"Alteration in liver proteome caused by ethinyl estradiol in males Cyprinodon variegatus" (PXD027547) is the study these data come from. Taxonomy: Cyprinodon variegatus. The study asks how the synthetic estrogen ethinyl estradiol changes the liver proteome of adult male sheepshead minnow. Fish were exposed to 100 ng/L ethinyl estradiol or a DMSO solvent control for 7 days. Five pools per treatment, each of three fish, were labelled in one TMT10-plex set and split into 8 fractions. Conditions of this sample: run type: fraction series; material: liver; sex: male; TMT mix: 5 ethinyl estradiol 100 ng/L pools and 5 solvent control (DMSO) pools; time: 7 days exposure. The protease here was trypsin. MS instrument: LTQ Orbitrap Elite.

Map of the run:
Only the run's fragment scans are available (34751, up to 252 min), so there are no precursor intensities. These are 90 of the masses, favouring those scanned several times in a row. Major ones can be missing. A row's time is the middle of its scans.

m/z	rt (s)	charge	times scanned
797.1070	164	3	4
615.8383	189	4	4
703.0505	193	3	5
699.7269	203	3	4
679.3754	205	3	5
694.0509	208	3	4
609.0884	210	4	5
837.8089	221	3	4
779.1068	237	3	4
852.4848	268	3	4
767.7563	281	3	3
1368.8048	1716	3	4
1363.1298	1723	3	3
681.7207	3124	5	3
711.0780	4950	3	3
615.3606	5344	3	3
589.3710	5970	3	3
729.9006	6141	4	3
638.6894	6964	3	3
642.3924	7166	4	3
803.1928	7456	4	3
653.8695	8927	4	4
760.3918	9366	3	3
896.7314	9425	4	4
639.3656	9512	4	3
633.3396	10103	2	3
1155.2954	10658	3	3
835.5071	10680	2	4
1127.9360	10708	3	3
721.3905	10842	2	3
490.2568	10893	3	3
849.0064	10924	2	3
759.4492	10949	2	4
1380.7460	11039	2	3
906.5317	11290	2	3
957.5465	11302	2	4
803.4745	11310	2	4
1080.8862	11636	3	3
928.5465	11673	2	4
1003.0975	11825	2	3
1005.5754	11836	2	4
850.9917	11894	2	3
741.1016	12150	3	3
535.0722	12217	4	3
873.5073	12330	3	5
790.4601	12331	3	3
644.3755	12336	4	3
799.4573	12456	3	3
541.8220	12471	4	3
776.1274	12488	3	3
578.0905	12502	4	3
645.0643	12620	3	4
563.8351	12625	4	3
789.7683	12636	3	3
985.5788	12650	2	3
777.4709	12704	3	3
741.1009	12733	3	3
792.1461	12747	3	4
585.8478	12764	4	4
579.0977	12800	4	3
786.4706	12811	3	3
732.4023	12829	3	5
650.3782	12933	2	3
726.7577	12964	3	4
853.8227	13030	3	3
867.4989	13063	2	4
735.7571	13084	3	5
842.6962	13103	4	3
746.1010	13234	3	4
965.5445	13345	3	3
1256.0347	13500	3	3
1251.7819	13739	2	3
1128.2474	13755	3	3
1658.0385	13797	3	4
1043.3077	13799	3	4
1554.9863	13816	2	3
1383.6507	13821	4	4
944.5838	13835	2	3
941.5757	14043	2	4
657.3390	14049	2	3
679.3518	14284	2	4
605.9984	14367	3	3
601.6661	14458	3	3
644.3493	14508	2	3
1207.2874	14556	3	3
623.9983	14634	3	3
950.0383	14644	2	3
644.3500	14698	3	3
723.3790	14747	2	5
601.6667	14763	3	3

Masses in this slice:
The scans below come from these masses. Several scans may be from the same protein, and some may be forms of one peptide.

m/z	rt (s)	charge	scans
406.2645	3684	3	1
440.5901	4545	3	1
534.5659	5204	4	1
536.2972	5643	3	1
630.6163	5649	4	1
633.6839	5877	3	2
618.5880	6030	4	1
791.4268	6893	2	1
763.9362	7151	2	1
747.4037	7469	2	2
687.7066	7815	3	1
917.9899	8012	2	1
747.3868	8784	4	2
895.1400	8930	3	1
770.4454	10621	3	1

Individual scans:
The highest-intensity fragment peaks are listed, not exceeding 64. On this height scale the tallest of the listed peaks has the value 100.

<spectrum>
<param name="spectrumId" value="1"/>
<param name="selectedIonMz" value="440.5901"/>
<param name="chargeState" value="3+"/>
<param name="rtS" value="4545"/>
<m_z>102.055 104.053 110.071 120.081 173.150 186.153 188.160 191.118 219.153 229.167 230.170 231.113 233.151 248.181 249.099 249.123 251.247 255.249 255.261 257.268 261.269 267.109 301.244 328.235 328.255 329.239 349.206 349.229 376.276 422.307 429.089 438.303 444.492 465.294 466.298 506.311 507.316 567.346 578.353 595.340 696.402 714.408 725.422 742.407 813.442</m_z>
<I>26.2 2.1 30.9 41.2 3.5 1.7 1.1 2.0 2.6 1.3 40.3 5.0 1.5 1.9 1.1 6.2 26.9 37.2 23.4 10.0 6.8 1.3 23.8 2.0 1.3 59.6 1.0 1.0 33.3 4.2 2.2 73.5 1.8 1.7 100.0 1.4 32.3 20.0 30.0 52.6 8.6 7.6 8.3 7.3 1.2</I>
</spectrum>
Top candidate: [TMT6plex]-VHEFAMK[TMT6plex] - 99%
Source protein: Probable imidazolonepropionase (A0A3Q2FY18)
Ion assignments:
| m/z | ion |
|---|---|
| 102.055 | imm(E) |
| 104.053 | imm(M) |
| 110.071 | imm(H) |
| 120.081 | imm(F) |
| 230.170 | cleaved tag |
| 249.099 | internal HE-H2O |
| 267.109 | internal HE |
| 301.244 | a1+ |
| 329.239 | b1+ |
| 376.276 | y1+ |
| 438.303 | a2+ |
| 466.298 | b2+ |
| 507.316 | y2+ |
| 567.346 | a3+ |
| 578.353 | y3+ |
| 595.340 | b3+ |
| 725.422 | y4+ |
| 742.407 | b4+ |
| 813.442 | b5+ |

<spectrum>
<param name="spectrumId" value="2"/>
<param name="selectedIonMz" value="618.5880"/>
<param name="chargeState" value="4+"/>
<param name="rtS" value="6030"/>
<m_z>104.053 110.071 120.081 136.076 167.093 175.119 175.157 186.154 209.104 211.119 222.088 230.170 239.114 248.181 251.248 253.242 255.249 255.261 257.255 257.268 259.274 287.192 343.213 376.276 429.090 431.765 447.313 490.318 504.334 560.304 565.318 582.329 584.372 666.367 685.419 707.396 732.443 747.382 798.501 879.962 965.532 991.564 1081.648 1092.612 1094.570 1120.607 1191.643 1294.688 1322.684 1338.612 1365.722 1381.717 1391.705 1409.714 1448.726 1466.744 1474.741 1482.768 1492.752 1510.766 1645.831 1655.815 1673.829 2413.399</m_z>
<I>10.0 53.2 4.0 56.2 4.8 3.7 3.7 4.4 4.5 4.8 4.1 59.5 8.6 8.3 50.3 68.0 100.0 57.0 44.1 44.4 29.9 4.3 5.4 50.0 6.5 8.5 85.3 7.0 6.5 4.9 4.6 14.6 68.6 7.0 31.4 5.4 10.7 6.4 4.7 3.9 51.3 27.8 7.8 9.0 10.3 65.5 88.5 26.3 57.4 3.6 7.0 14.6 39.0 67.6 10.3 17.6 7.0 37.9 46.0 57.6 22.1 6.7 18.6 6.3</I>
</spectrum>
Top candidate: [TMT6plex]-GMSK[TMT6plex]EEAMSTYITHAK[TMT6plex] - 99%
Source protein: Acyl-CoA binding domain containing 7 (A0A3Q2C7V2)
Ion assignments:
| m/z | ion |
|---|---|
| 104.053 | imm(M) |
| 110.071 | imm(H) |
| 136.076 | imm(Y) |
| 209.104 | internal HA |
| 211.119 | internal TH-CO |
| 230.170 | cleaved tag |
| 239.114 | internal TH |
| 287.192 | b1+ |
| 343.213 | y4++ |
| 376.276 | y1+ |
| 431.765 | b4++ |
| 447.313 | y2+ |
| 584.372 | y3+ |
| 685.419 | y4+ |
| 798.501 | y5+ |
| 991.564 | b5+ |
| 1092.612 | a6+ |
| 1120.607 | b6+ |
| 1191.643 | b7+ |
| 1294.688 | a8+ |
| 1322.684 | b8+ |
| 1381.717 | a9+ |
| 1391.705 | b9-H2O+ |
| 1409.714 | b9+ |
| 1482.768 | a10+ |
| 1492.752 | b10-H2O+ |
| 1510.766 | b10+ |
| 1645.831 | a11+ |
| 1655.815 | b11-H2O+ |
| 1673.829 | b11+ |

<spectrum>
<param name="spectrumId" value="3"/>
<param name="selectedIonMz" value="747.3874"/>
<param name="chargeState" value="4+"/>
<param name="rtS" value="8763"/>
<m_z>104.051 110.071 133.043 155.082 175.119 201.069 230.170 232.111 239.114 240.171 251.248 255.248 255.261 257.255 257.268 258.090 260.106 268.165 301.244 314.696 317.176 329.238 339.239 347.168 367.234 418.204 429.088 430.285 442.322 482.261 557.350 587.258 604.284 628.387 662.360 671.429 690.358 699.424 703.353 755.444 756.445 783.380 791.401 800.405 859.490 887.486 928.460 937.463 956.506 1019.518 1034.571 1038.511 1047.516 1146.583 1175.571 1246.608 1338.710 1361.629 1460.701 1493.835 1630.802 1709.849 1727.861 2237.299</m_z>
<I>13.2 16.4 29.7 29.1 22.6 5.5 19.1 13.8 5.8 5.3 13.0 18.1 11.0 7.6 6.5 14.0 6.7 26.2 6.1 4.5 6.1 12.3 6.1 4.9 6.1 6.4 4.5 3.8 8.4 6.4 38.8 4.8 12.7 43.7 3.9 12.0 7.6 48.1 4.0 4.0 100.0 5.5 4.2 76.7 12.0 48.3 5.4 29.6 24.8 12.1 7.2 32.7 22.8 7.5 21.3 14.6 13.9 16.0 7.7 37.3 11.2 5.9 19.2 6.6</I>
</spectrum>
Top candidate: [TMT6plex]-VIDAAGMC[Carbamidomethyl]VLPGLVDAHTHPVWAGDR - 99%
Source protein: Probable imidazolonepropionase (A0A3Q2FY18)
Ion assignments:
| m/z | ion |
|---|---|
| 104.051 | imm(M) |
| 110.071 | imm(H) |
| 133.043 | imm(C(cam)) |
| 155.082 | internal PG |
| 175.119 | y1+ |
| 230.170 | cleaved tag |
| 232.111 | internal C[Carbamidomethyl]V-CO |
| 239.114 | internal HT |
| 260.106 | internal C[Carbamidomethyl]V |
| 268.165 | internal LPG |
| 301.244 | a1+ |
| 329.238 | b1+ |
| 347.168 | y3+ |
| 367.234 | internal VLPG |
| 418.204 | y4+ |
| 442.322 | b2+ |
| 482.261 | internal PGLVD |
| 557.350 | b3+ |
| 587.258 | y5-NH3+ |
| 604.284 | y5+ |
| 628.387 | b4+ |
| 671.429 | a5+ |
| 699.424 | b5+ |
| 703.353 | y6+ |
| 756.445 | b6+ |
| 783.380 | y7-NH3+ |
| 800.405 | y7+ |
| 859.490 | a7+ |
| 887.486 | b7+ |
| 937.463 | y8+ |
| 1019.518 | a8+ |
| 1038.511 | y9+ |
| 1047.516 | b8+ |
| 1146.583 | b9+ |
| 1175.571 | y10+ |
| 1246.608 | y11+ |
| 1338.710 | b11-H2O+ |
| 1361.629 | y12+ |
| 1460.701 | y13+ |
| 1630.802 | y15+ |
| 1709.849 | y16-H2O+ |
| 1727.861 | y16+ |

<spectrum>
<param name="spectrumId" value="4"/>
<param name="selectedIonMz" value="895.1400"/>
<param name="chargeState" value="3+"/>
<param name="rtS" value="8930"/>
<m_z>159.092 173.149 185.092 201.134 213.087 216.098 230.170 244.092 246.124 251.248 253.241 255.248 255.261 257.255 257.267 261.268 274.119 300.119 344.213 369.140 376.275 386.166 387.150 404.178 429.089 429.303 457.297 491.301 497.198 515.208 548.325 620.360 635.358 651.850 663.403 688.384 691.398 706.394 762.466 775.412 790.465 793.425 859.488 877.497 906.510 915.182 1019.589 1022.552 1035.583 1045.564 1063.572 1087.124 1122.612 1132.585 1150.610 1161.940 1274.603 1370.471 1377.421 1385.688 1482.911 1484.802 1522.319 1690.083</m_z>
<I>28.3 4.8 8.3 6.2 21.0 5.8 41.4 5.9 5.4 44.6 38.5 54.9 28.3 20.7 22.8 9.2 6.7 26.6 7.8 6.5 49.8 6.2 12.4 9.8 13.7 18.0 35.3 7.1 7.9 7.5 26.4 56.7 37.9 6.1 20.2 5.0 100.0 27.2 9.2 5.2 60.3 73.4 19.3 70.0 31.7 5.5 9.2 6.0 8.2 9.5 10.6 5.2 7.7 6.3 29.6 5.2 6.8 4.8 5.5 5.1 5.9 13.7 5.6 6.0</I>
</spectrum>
Top candidate: [TMT6plex]-GGIYAVSWSPDSSQLISASGDK[TMT6plex] - 99%
Source protein: WD repeat domain 1 (A0A3Q2DVI0)
Ion assignments:
| m/z | ion |
|---|---|
| 159.092 | imm(W) |
| 185.092 | internal SP |
| 213.087 | internal PD |
| 216.098 | internal SQ |
| 230.170 | cleaved tag |
| 246.124 | internal SW-CO |
| 274.119 | internal SW |
| 300.119 | internal SPD |
| 344.213 | b2+ |
| 376.275 | y1+ |
| 387.150 | internal SPDS |
| 429.303 | a3+ |
| 457.297 | b3+ |
| 491.301 | y2+ |
| 515.208 | internal PDSSQ |
| 548.325 | y3+ |
| 620.360 | b4+ |
| 635.358 | y4+ |
| 663.403 | a5+ |
| 688.384 | y5-H2O+ |
| 691.398 | b5+ |
| 706.394 | y5+ |
| 762.466 | a6+ |
| 775.412 | y6-H2O+ |
| 790.465 | b6+ |
| 793.425 | y6+ |
| 859.488 | b7-H2O+ |
| 877.497 | b7+ |
| 906.510 | y7+ |
| 1019.589 | y8+ |
| 1035.583 | a8+ |
| 1045.564 | b8-H2O+ |
| 1063.572 | b8+ |
| 1122.612 | a9+ |
| 1150.610 | b9+ |

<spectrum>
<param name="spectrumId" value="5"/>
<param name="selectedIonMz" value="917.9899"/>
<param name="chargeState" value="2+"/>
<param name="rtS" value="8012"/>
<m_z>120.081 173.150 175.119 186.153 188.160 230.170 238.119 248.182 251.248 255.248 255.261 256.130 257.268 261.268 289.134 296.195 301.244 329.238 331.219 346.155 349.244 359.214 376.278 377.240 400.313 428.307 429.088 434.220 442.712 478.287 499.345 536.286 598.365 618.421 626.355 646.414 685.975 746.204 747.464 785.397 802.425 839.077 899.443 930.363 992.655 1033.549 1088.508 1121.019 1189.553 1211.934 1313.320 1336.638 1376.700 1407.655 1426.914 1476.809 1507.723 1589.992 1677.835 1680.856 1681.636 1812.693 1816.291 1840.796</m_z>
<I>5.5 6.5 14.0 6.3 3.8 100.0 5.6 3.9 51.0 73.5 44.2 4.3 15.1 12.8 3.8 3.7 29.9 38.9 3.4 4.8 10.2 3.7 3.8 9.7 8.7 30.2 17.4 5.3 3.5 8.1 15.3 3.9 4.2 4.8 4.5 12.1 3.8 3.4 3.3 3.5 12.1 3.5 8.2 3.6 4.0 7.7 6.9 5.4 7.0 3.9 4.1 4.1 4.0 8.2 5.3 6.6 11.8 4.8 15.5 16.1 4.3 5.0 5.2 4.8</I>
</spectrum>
Top candidate: [TMT6plex]-VVAFTGDNPASLAGMR - 99%
Source protein: Xylulose kinase (A0A3Q2EFJ7)
Ion assignments:
| m/z | ion |
|---|---|
| 120.081 | imm(F) |
| 175.119 | y1+ |
| 230.170 | cleaved tag |
| 238.119 | internal PAS-H2O |
| 256.130 | internal PAS |
| 289.134 | y2-NH3+ |
| 301.244 | a1+ |
| 329.238 | b1+ |
| 346.155 | y3-NH3+ |
| 400.313 | a2+ |
| 428.307 | b2+ |
| 434.220 | y4+ |
| 499.345 | b3+ |
| 618.421 | a4+ |
| 646.414 | b4+ |
| 747.464 | b5+ |
| 785.397 | y8-NH3+ |
| 802.425 | y8+ |
| 899.443 | y9-NH3+ |
| 1033.549 | b8+ |
| 1088.508 | y11+ |
| 1189.553 | y12+ |
| 1336.638 | y13+ |
| 1407.655 | y14+ |

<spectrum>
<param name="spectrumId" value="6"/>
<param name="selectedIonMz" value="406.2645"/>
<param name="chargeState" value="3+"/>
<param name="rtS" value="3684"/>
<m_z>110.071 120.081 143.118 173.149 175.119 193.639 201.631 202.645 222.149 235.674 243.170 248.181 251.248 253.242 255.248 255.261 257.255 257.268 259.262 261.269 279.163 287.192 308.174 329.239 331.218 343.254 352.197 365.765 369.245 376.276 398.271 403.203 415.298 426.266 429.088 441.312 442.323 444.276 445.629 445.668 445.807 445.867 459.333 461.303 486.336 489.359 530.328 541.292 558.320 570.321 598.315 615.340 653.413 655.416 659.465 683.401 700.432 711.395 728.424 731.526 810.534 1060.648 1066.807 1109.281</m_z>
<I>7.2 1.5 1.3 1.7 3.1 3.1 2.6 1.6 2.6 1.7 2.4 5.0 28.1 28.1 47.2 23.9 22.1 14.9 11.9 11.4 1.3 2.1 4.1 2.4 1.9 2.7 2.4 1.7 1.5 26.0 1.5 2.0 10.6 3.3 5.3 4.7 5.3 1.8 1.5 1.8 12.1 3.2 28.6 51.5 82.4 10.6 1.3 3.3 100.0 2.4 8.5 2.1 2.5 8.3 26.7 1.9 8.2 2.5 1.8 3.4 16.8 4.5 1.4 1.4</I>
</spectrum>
Top candidate: [TMT6plex]-GRDGLIK[TMT6plex] - 99%
Source protein: Probable imidazolonepropionase (A0A3Q2FY18)
Ion assignments:
| m/z | ion |
|---|---|
| 222.149 | b2++ |
| 287.192 | b1+ |
| 308.174 | b4++ |
| 376.276 | y1+ |
| 415.298 | a2+ |
| 426.266 | b2-NH3+ |
| 489.359 | y2+ |
| 530.328 | a3+ |
| 541.292 | b3-NH3+ |
| 558.320 | b3+ |
| 598.315 | b4-NH3+ |
| 615.340 | b4+ |
| 659.465 | y4+ |
| 700.432 | a5+ |
| 711.395 | b5-NH3+ |
| 728.424 | b5+ |

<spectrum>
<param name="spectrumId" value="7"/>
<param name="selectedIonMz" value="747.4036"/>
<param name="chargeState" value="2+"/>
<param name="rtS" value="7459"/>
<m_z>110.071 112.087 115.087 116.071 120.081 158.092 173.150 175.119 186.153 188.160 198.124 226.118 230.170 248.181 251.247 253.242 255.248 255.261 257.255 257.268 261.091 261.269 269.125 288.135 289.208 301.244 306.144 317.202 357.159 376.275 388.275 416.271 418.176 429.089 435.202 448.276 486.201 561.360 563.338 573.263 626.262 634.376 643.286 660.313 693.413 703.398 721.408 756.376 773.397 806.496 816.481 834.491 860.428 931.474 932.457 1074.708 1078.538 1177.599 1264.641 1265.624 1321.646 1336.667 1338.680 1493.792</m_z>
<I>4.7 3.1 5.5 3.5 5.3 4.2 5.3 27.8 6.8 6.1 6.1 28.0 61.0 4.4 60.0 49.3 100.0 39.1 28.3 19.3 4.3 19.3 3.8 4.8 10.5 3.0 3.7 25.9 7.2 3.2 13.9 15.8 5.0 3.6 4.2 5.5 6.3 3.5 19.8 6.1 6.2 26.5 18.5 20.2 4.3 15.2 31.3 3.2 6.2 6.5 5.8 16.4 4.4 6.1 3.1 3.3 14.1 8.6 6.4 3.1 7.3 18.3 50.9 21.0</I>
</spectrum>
Top candidate: [TMT6plex]-SVFASLPQMER - 99%
Source protein: WD repeat domain 1 (A0A3Q2DVI0)
Ion assignments:
| m/z | ion |
|---|---|
| 112.087 | imm(R-NH3) |
| 120.081 | imm(F) |
| 158.092 | y1-NH3+ |
| 175.119 | y1+ |
| 230.170 | cleaved tag |
| 288.135 | internal FAS-H2O |
| 289.208 | a1+ |
| 306.144 | internal FAS |
| 317.202 | b1+ |
| 357.159 | internal PQM |
| 388.275 | a2+ |
| 416.271 | b2+ |
| 418.176 | y3-NH3+ |
| 435.202 | y3+ |
| 486.201 | internal PQME |
| 563.338 | b3+ |
| 634.376 | b4+ |
| 643.286 | y5-NH3+ |
| 660.313 | y5+ |
| 693.413 | a5+ |
| 703.398 | b5-H2O+ |
| 721.408 | b5+ |
| 756.376 | y6-NH3+ |
| 773.397 | y6+ |
| 806.496 | a6+ |
| 816.481 | b6-H2O+ |
| 834.491 | b6+ |
| 860.428 | y7+ |
| 931.474 | y8+ |
| 1078.538 | y9+ |
| 1177.599 | y10+ |
| 1493.792 | p+ |

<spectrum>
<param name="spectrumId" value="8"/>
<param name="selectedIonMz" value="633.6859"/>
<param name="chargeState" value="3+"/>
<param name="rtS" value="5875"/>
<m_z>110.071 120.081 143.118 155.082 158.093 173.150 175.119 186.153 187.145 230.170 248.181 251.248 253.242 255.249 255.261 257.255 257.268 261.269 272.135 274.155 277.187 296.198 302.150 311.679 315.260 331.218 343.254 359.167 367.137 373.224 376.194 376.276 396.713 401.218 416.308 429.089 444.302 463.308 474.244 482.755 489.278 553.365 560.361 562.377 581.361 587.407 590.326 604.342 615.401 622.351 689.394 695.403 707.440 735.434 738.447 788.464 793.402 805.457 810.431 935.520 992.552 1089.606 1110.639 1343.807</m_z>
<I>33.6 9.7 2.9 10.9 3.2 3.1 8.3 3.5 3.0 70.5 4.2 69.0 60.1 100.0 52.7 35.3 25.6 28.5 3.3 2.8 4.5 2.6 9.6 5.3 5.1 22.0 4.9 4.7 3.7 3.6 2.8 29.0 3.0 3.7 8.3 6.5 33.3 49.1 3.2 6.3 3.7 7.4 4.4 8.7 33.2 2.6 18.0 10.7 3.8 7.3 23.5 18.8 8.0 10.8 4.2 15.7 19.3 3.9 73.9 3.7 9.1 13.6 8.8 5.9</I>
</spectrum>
Top candidate: [TMT6plex]-TIHNDPGFVVTLSNR - 90%
Source protein: Ubiquitin carboxyl-terminal hydrolase 7 (A0A3Q2DK18)
Ion assignments:
| m/z | ion |
|---|---|
| 110.071 | imm(H) |
| 120.081 | imm(F) |
| 158.093 | y1-NH3+ |
| 175.119 | y1+ |
| 230.170 | cleaved tag |
| 272.135 | y2-NH3+ |
| 302.150 | internal PGF |
| 331.218 | b1+ |
| 359.167 | y3-NH3+ |
| 367.137 | internal HND |
| 376.194 | y3+ |
| 396.713 | b5-H2O++ |
| 401.218 | internal PGFV |
| 416.308 | a2+ |
| 444.302 | b2+ |
| 474.244 | b7-NH3++ |
| 482.755 | b7++ |
| 489.278 | y4+ |
| 553.365 | a3+ |
| 581.361 | b3+ |
| 590.326 | y5+ |
| 689.394 | y6+ |
| 695.403 | b4+ |
| 788.464 | y7+ |
| 793.402 | b5-NH3+ |
| 810.431 | b5+ |
| 992.552 | y9+ |
| 1089.606 | y10+ |

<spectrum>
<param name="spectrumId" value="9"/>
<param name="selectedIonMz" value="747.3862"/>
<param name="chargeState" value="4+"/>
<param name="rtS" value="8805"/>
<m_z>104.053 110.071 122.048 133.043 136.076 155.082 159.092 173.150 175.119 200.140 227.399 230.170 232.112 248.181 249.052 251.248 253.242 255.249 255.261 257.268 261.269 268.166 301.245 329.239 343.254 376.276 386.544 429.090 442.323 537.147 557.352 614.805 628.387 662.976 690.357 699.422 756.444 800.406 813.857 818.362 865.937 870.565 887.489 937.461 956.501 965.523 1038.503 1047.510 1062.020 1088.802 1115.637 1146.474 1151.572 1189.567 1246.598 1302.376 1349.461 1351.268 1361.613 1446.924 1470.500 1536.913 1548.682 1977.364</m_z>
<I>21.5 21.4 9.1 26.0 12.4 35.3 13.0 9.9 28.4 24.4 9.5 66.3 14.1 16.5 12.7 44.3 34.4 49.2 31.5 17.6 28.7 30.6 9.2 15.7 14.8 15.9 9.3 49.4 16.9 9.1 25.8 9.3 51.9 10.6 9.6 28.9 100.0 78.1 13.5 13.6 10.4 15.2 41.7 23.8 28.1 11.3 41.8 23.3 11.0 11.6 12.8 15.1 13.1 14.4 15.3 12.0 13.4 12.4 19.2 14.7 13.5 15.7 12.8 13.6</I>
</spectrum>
The same precursor as scan 3. Shared peaks include scan 3's b7+, b8+, y1+, y7+, y8+, y9+, y11+ and y12+.
Top candidate: [TMT6plex]-VIDAAGMC[Carbamidomethyl]VLPGLVDAHTHPVWAGDR - 99%
Source protein: Probable imidazolonepropionase (A0A3Q2FY18)
Ion assignments:
| m/z | ion |
|---|---|
| 104.053 | imm(M) |
| 110.071 | imm(H) |
| 133.043 | imm(C(cam)) |
| 155.082 | internal PG |
| 159.092 | imm(W) |
| 175.119 | y1+ |
| 230.170 | cleaved tag |
| 268.166 | internal LPG |
| 301.245 | a1+ |
| 329.239 | b1+ |
| 442.323 | b2+ |
| 557.352 | b3+ |
| 614.805 | y11-H2O++ |
| 628.387 | b4+ |
| 699.422 | b5+ |
| 756.444 | b6+ |
| 800.406 | y7+ |
| 887.489 | b7+ |
| 937.461 | y8+ |
| 1038.503 | y9+ |
| 1047.510 | b8+ |
| 1246.598 | y11+ |
| 1361.613 | y12+ |

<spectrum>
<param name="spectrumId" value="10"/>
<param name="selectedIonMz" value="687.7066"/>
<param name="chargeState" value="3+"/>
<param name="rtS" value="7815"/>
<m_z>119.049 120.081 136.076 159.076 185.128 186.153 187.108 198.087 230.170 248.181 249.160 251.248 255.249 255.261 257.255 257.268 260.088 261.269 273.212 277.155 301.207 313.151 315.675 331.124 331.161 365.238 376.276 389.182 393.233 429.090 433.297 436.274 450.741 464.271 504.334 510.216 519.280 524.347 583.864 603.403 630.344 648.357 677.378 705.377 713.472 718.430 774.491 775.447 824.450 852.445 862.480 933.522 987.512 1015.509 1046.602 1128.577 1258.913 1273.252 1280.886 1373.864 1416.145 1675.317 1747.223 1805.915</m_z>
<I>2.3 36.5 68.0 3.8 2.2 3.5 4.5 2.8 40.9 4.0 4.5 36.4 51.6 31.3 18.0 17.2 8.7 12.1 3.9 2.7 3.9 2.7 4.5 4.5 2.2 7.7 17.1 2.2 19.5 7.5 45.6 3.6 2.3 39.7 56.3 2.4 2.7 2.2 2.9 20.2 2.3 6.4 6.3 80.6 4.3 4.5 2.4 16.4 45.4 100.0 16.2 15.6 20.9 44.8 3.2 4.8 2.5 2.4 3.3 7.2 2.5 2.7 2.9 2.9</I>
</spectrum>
Top candidate: [TMT6plex]-YAPSGFYIASGDVAGK[TMT6plex] - 99%
Source protein: WD repeat domain 1 (A0A3Q2DVI0)
Ion assignments:
| m/z | ion |
|---|---|
| 120.081 | imm(F) |
| 136.076 | imm(Y) |
| 159.076 | internal AS |
| 185.128 | internal IA |
| 230.170 | cleaved tag |
| 249.160 | internal YI-CO |
| 260.088 | internal SGD |
| 277.155 | internal YI |
| 313.151 | internal APSG |
| 331.124 | internal ASGD |
| 365.238 | a1+ |
| 376.276 | y1+ |
| 389.182 | internal PSGF |
| 393.233 | b1+ |
| 433.297 | y2+ |
| 436.274 | a2+ |
| 464.271 | b2+ |
| 504.334 | y3+ |
| 603.403 | y4+ |
| 630.344 | b4-H2O+ |
| 648.357 | b4+ |
| 677.378 | a5+ |
| 705.377 | b5+ |
| 718.430 | y5+ |
| 775.447 | y6+ |
| 824.450 | a6+ |
| 852.445 | b6+ |
| 862.480 | y7+ |
| 933.522 | y8+ |
| 987.512 | a7+ |
| 1015.509 | b7+ |
| 1046.602 | y9+ |

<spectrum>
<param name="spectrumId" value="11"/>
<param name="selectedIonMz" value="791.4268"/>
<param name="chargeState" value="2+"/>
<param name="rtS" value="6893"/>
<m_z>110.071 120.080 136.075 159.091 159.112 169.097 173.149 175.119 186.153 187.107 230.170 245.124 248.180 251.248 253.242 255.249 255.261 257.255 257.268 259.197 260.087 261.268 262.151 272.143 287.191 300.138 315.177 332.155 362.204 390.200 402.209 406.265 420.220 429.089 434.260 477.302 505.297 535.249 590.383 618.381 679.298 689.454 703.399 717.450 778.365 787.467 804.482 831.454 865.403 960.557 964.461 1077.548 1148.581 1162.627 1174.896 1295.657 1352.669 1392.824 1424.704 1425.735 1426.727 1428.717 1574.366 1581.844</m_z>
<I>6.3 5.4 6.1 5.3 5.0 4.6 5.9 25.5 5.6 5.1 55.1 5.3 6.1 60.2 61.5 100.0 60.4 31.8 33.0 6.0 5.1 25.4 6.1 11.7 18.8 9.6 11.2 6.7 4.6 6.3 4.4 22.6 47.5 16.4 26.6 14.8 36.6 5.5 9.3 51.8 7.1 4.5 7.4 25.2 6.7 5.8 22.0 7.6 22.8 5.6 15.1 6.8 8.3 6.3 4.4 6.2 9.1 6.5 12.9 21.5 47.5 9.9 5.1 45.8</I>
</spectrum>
Top candidate: [TMT6plex]-GFALVSVGSDASSR - 99%
Source protein: Cleavage and polyadenylation specificity factor subunit 6 (A0A3Q2GKA5)
Ion assignments:
| m/z | ion |
|---|---|
| 120.080 | imm(F) |
| 175.119 | y1+ |
| 230.170 | cleaved tag |
| 245.124 | y2-NH3+ |
| 259.197 | a1+ |
| 260.087 | internal GSD |
| 262.151 | y2+ |
| 287.191 | b1+ |
| 332.155 | y3-NH3+ |
| 402.209 | y4-H2O+ |
| 406.265 | a2+ |
| 420.220 | y4+ |
| 434.260 | b2+ |
| 477.302 | a3+ |
| 505.297 | b3+ |
| 535.249 | y5+ |
| 590.383 | a4+ |
| 618.381 | b4+ |
| 679.298 | y7+ |
| 689.454 | a5+ |
| 717.450 | b5+ |
| 778.365 | y8+ |
| 804.482 | b6+ |
| 865.403 | y9+ |
| 964.461 | y10+ |
| 1077.548 | y11+ |
| 1148.581 | y12+ |
| 1162.627 | b10+ |
| 1295.657 | y13+ |
| 1581.844 | p+ |

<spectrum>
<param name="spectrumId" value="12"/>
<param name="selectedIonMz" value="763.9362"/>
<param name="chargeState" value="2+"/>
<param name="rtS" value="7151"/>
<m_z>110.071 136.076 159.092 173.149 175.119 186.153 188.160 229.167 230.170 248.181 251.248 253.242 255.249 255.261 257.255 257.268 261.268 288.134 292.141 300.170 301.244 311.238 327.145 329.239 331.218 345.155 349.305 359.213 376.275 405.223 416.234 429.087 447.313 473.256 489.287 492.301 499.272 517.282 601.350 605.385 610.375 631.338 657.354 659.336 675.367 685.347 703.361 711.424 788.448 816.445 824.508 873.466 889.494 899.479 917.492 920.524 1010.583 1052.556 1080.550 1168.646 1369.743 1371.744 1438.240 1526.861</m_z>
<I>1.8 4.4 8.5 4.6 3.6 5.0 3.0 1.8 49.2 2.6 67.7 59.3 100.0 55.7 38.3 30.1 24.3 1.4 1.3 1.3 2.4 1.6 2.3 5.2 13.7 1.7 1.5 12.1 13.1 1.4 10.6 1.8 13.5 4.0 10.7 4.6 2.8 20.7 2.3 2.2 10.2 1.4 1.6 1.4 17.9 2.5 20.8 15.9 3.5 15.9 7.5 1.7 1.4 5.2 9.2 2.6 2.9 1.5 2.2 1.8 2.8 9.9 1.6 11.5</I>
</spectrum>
Top candidate: [TMT6plex]-EGTWLTYAK[TMT6plex] - 99%
Source protein: Serine protease 59, putative (A0A3Q2FIF7)
Ion assignments:
| m/z | ion |
|---|---|
| 136.076 | imm(Y) |
| 159.092 | imm(W) |
| 230.170 | cleaved tag |
| 327.145 | internal GTW-H2O |
| 331.218 | a1+ |
| 345.155 | internal GTW |
| 359.213 | b1+ |
| 376.275 | y1+ |
| 416.234 | b2+ |
| 447.313 | y2+ |
| 489.287 | a3+ |
| 499.272 | b3-H2O+ |
| 517.282 | b3+ |
| 610.375 | y3+ |
| 675.367 | a4+ |
| 685.347 | b4-H2O+ |
| 703.361 | b4+ |
| 711.424 | y4+ |
| 788.448 | a5+ |
| 816.445 | b5+ |
| 824.508 | y5+ |
| 889.494 | a6+ |
| 899.479 | b6-H2O+ |
| 917.492 | b6+ |
| 1010.583 | y6+ |
| 1052.556 | a7+ |
| 1080.550 | b7+ |
| 1168.646 | y8+ |
| 1526.861 | p+ |

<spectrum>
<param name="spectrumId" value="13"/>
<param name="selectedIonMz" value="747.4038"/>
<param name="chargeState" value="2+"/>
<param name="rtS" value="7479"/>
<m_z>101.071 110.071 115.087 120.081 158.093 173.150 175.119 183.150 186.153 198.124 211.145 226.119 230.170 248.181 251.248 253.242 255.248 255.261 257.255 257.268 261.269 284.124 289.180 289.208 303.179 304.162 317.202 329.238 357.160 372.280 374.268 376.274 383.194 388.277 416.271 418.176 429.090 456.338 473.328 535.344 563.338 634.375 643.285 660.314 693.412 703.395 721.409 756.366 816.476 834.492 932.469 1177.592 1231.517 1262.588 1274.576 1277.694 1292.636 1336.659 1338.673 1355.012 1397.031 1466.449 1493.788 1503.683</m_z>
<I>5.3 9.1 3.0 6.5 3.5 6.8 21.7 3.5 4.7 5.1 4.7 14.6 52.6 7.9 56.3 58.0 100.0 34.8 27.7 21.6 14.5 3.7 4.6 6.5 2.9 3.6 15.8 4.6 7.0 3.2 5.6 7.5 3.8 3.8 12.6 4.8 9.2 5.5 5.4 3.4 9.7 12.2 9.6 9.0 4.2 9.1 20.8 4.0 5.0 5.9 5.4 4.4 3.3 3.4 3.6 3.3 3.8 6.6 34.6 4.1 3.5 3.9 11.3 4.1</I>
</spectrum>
The same precursor as scan 7 and at about the same time. The peaks in common include scan 7's b1+, b2+, b3+, b4+, b5+, b6+, y1+ and y5+.
Top candidate: [TMT6plex]-SVFASLPQMER - 99%
Source protein: WD repeat domain 1 (A0A3Q2DVI0)
Ion assignments:
| m/z | ion |
|---|---|
| 101.071 | imm(Q) |
| 120.081 | imm(F) |
| 158.093 | y1-NH3+ |
| 175.119 | y1+ |
| 230.170 | cleaved tag |
| 289.208 | a1+ |
| 304.162 | y2+ |
| 317.202 | b1+ |
| 357.160 | internal PQM |
| 388.277 | a2+ |
| 416.271 | b2+ |
| 418.176 | y3-NH3+ |
| 535.344 | a3+ |
| 563.338 | b3+ |
| 634.375 | b4+ |
| 643.285 | y5-NH3+ |
| 660.314 | y5+ |
| 693.412 | a5+ |
| 703.395 | b5-H2O+ |
| 721.409 | b5+ |
| 756.366 | y6-NH3+ |
| 816.476 | b6-H2O+ |
| 834.492 | b6+ |

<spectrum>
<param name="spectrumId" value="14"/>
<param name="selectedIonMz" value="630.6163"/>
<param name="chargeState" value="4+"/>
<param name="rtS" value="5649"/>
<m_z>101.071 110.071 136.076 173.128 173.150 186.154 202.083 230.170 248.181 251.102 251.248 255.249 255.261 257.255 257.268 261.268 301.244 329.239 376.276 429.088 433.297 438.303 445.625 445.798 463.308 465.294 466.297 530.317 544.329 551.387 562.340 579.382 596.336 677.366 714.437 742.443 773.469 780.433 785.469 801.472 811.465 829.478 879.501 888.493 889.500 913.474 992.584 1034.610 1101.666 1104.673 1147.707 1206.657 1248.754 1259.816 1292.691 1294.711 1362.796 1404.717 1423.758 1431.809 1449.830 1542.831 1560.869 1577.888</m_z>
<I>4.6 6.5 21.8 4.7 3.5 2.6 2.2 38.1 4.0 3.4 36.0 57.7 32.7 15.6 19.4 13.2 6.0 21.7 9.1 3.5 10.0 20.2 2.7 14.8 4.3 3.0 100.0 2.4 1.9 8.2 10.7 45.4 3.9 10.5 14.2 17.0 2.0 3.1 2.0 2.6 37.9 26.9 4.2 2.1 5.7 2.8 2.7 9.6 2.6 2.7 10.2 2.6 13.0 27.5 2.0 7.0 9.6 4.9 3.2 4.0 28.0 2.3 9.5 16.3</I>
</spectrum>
Top candidate: [TMT6plex]-VHLYSIQSNTLK[TMT6plex]DEGK[TMT6plex] - 99%
Source protein: WD repeat domain 1 (A0A3Q2DVI0)
Ion assignments:
| m/z | ion |
|---|---|
| 101.071 | imm(Q) |
| 110.071 | imm(H) |
| 136.076 | imm(Y) |
| 202.083 | internal SN |
| 230.170 | cleaved tag |
| 251.102 | internal YS |
| 301.244 | a1+ |
| 329.239 | b1+ |
| 376.276 | y1+ |
| 433.297 | y2+ |
| 438.303 | a2+ |
| 466.297 | b2+ |
| 544.329 | y3-H2O+ |
| 551.387 | a3+ |
| 562.340 | y3+ |
| 579.382 | b3+ |
| 677.366 | y4+ |
| 742.443 | b4+ |
| 811.465 | b5-H2O+ |
| 829.478 | b5+ |
| 889.500 | y12++ |
| 1147.707 | y6+ |
| 1248.754 | y7+ |
| 1362.796 | y8+ |
| 1431.809 | y9-H2O+ |
| 1449.830 | y9+ |
| 1560.869 | y10-NH3+ |
| 1577.888 | y10+ |

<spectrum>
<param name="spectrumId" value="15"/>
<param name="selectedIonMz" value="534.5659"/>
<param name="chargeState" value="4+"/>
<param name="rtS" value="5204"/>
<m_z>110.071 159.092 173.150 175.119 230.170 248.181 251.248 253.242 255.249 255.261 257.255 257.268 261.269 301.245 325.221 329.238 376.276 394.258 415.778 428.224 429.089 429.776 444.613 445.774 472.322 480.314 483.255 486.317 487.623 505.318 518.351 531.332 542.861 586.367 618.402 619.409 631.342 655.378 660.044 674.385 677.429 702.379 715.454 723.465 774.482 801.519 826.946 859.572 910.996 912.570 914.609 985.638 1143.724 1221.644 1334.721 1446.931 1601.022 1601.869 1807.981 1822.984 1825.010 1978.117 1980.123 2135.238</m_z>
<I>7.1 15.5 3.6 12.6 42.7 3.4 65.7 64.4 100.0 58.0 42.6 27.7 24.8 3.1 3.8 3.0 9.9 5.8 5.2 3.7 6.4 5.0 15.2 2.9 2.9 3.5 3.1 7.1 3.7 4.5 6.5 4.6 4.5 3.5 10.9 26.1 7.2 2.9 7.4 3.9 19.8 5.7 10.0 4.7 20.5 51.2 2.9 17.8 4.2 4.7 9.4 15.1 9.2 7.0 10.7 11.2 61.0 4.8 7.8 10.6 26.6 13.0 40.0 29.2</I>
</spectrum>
Top candidate: [TMT6plex]-VK[TMT6plex]DIAWTEDSK[TMT6plex]R - 99%
Source protein: WD repeat domain 1 (A0A3Q2DVI0)
Ion assignments:
| m/z | ion |
|---|---|
| 159.092 | imm(W) |
| 175.119 | y1+ |
| 230.170 | cleaved tag |
| 301.245 | a1+ |
| 329.238 | b1+ |
| 586.367 | b6++ |
| 619.409 | y3+ |
| 801.519 | b3+ |
| 914.609 | b4+ |
| 985.638 | b5+ |
| 1221.644 | y8+ |
| 1334.721 | y9+ |
| 2135.238 | p+ |

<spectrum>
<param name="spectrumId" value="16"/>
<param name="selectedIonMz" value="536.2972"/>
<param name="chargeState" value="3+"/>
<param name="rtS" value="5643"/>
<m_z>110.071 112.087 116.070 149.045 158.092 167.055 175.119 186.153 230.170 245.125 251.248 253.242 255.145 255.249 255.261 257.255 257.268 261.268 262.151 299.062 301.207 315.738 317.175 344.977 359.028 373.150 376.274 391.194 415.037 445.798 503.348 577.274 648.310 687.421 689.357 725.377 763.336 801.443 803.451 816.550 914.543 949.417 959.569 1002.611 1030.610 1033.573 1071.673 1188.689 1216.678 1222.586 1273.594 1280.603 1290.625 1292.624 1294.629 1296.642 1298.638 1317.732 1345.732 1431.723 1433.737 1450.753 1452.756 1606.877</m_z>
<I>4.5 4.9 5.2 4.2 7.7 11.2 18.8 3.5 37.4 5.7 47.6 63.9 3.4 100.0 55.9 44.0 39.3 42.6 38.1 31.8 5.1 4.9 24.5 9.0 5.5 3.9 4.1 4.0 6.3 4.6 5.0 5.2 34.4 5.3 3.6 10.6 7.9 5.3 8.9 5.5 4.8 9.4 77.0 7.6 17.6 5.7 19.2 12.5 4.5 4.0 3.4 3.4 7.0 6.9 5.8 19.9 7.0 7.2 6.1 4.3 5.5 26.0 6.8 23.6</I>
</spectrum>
Top candidate: [TMT6plex]-AK[TMT6plex]WDAWESR - 99%
Source protein: Acyl-CoA binding domain containing 7 (A0A3Q2C7V2)
Ion assignments:
| m/z | ion |
|---|---|
| 112.087 | imm(R-NH3) |
| 158.092 | y1-NH3+ |
| 175.119 | y1+ |
| 230.170 | cleaved tag |
| 245.125 | y2-NH3+ |
| 262.151 | y2+ |
| 301.207 | b1+ |
| 373.150 | internal WDA |
| 391.194 | y3+ |
| 577.274 | y4+ |
| 648.310 | y5+ |
| 763.336 | y6+ |
| 816.550 | a3+ |
| 949.417 | y7+ |
| 959.569 | b4+ |
| 1002.611 | a5+ |
| 1030.610 | b5+ |
| 1188.689 | a6+ |
| 1216.678 | b6+ |
| 1317.732 | a7+ |
| 1345.732 | b7+ |
| 1606.877 | p+ |

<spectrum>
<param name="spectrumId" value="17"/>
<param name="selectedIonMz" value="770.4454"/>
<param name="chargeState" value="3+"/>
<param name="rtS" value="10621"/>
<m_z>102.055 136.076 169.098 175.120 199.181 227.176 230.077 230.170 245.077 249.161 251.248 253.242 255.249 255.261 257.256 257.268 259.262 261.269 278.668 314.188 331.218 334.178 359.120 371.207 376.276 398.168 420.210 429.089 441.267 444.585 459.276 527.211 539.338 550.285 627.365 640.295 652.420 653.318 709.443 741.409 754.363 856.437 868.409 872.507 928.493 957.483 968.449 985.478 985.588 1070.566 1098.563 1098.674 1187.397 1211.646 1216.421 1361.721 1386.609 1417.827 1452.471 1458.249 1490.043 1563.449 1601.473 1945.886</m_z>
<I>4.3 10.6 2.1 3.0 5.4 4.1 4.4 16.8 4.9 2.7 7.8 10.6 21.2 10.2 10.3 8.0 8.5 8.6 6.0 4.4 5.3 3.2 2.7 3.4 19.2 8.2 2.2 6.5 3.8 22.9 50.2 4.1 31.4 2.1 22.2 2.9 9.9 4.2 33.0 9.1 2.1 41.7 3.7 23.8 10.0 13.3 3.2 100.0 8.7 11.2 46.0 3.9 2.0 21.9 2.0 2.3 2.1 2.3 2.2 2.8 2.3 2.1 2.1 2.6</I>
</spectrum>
Top candidate: [TMT6plex]-TQPANDELLILYGLYK[TMT6plex] - 99%
Source protein: Acyl-CoA binding domain containing 7 (A0A3Q2C7V2)
Ion assignments:
| m/z | ion |
|---|---|
| 102.055 | imm(E) |
| 136.076 | imm(Y) |
| 169.098 | internal PA |
| 199.181 | internal LL-CO |
| 227.176 | internal LL |
| 230.077 | internal ND |
| 230.170 | cleaved tag |
| 245.077 | internal DE |
| 331.218 | b1+ |
| 334.178 | internal LYG |
| 359.120 | internal NDE |
| 376.276 | y1+ |
| 398.168 | internal PAND |
| 441.267 | b2-H2O+ |
| 459.276 | b2+ |
| 527.211 | internal PANDE |
| 539.338 | y2+ |
| 627.365 | b4+ |
| 640.295 | internal PANDEL |
| 652.420 | y3+ |
| 709.443 | y4+ |
| 741.409 | b5+ |
| 856.437 | b6+ |
| 872.507 | y5+ |
| 957.483 | a7+ |
| 968.449 | b7-NH3+ |
| 985.478 | b7+ |
| 985.588 | y6+ |
| 1070.566 | a8+ |
| 1098.563 | b8+ |
| 1098.674 | y7+ |
| 1211.646 | b9+ |

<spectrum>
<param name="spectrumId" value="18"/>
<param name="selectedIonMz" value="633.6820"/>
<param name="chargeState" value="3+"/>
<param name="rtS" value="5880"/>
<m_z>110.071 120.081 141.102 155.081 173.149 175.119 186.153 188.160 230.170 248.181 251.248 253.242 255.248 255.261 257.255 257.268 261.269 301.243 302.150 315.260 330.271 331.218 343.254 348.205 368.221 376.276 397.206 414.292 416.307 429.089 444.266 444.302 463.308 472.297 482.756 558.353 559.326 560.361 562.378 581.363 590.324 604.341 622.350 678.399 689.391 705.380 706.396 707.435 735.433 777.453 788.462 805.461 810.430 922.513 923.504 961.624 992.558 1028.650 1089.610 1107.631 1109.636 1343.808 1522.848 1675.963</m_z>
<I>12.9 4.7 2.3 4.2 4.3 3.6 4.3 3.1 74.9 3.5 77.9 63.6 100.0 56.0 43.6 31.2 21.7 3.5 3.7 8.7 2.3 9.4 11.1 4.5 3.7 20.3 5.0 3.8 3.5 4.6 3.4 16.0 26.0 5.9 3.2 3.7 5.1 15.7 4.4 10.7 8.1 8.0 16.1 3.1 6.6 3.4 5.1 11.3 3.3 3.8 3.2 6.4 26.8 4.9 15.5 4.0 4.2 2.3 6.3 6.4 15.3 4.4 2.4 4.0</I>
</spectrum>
The same precursor as scan 8 and at about the same time. The peaks in common include that scan's b5+, b7++, y1+, y5+, y6+, y7+, y9+ and y10+.
Top candidate: [TMT6plex]-TIHNDPGFVVTLSNR - 90%
Source protein: Ubiquitin carboxyl-terminal hydrolase 7 (A0A3Q2DK18)
Ion assignments:
| m/z | ion |
|---|---|
| 110.071 | imm(H) |
| 120.081 | imm(F) |
| 175.119 | y1+ |
| 230.170 | cleaved tag |
| 331.218 | b1+ |
| 348.205 | b4++ |
| 397.206 | b5-NH3++ |
| 416.307 | a2+ |
| 444.302 | b2+ |
| 482.756 | b7++ |
| 581.363 | b3+ |
| 590.324 | y5+ |
| 689.391 | y6+ |
| 788.462 | y7+ |
| 810.430 | b5+ |
| 992.558 | y9+ |
| 1089.610 | y10+ |
Probably co-isolated: [TMT6plex]-IESFPSK[TMT6plex] (2+, m/z 633.38): y1+ 376.276, y2+ 463.308, b2+ 472.297, b3+ 559.326, y3+ 560.361, b4+ 706.396, y6+ 923.504

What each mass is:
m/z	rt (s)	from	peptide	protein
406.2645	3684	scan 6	[TMT6plex]-GRDGLIK[TMT6plex]	Probable imidazolonepropionase (A0A3Q2FY18)
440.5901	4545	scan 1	[TMT6plex]-VHEFAMK[TMT6plex]	Probable imidazolonepropionase (A0A3Q2FY18)
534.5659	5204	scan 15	[TMT6plex]-VK[TMT6plex]DIAWTEDSK[TMT6plex]R	WD repeat domain 1 (A0A3Q2DVI0)
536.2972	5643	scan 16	[TMT6plex]-AK[TMT6plex]WDAWESR	Acyl-CoA binding domain containing 7 (A0A3Q2C7V2)
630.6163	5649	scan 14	[TMT6plex]-VHLYSIQSNTLK[TMT6plex]DEGK[TMT6plex]	WD repeat domain 1 (A0A3Q2DVI0)
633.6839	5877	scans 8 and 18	[TMT6plex]-TIHNDPGFVVTLSNR	Ubiquitin carboxyl-terminal hydrolase 7 (A0A3Q2DK18)
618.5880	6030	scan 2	[TMT6plex]-GMSK[TMT6plex]EEAMSTYITHAK[TMT6plex]	Acyl-CoA binding domain containing 7 (A0A3Q2C7V2)
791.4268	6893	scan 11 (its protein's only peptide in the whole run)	[TMT6plex]-GFALVSVGSDASSR	Cleavage and polyadenylation specificity factor subunit 6 (A0A3Q2GKA5) (rests on one peptide)
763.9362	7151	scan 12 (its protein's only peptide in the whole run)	[TMT6plex]-EGTWLTYAK[TMT6plex]	Serine protease 59, putative (A0A3Q2FIF7) (rests on one peptide)
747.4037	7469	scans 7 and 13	[TMT6plex]-SVFASLPQMER	WD repeat domain 1 (A0A3Q2DVI0)
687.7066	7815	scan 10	[TMT6plex]-YAPSGFYIASGDVAGK[TMT6plex]	WD repeat domain 1 (A0A3Q2DVI0)
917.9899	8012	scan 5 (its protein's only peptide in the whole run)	[TMT6plex]-VVAFTGDNPASLAGMR	Xylulose kinase (A0A3Q2EFJ7) (rests on one peptide)
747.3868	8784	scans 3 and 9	[TMT6plex]-VIDAAGMC[Carbamidomethyl]VLPGLVDAHTHPVWAGDR	Probable imidazolonepropionase (A0A3Q2FY18)
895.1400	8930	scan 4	[TMT6plex]-GGIYAVSWSPDSSQLISASGDK[TMT6plex]	WD repeat domain 1 (A0A3Q2DVI0)
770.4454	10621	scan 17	[TMT6plex]-TQPANDELLILYGLYK[TMT6plex]	Acyl-CoA binding domain containing 7 (A0A3Q2C7V2)

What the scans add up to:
- Scans 1, 3, 6 and 9: 3 peptides of Probable imidazolonepropionase (A0A3Q2FY18). These scans cover residues 45-51 and 71-103 of its 400 residues.
- Scans 2, 16 and 17: 3 peptides of Acyl-CoA binding domain containing 7 (A0A3Q2C7V2). These scans cover residues 19-34, 55-63 and 65-80 of its 88 residues.
- Scans 4, 7, 10, 13, 14 and 15: 5 peptides of WD repeat domain 1 (A0A3Q2DVI0). These scans cover residues 7-17, 66-81, 105-116, 235-256 and 468-483 of its 605 residues.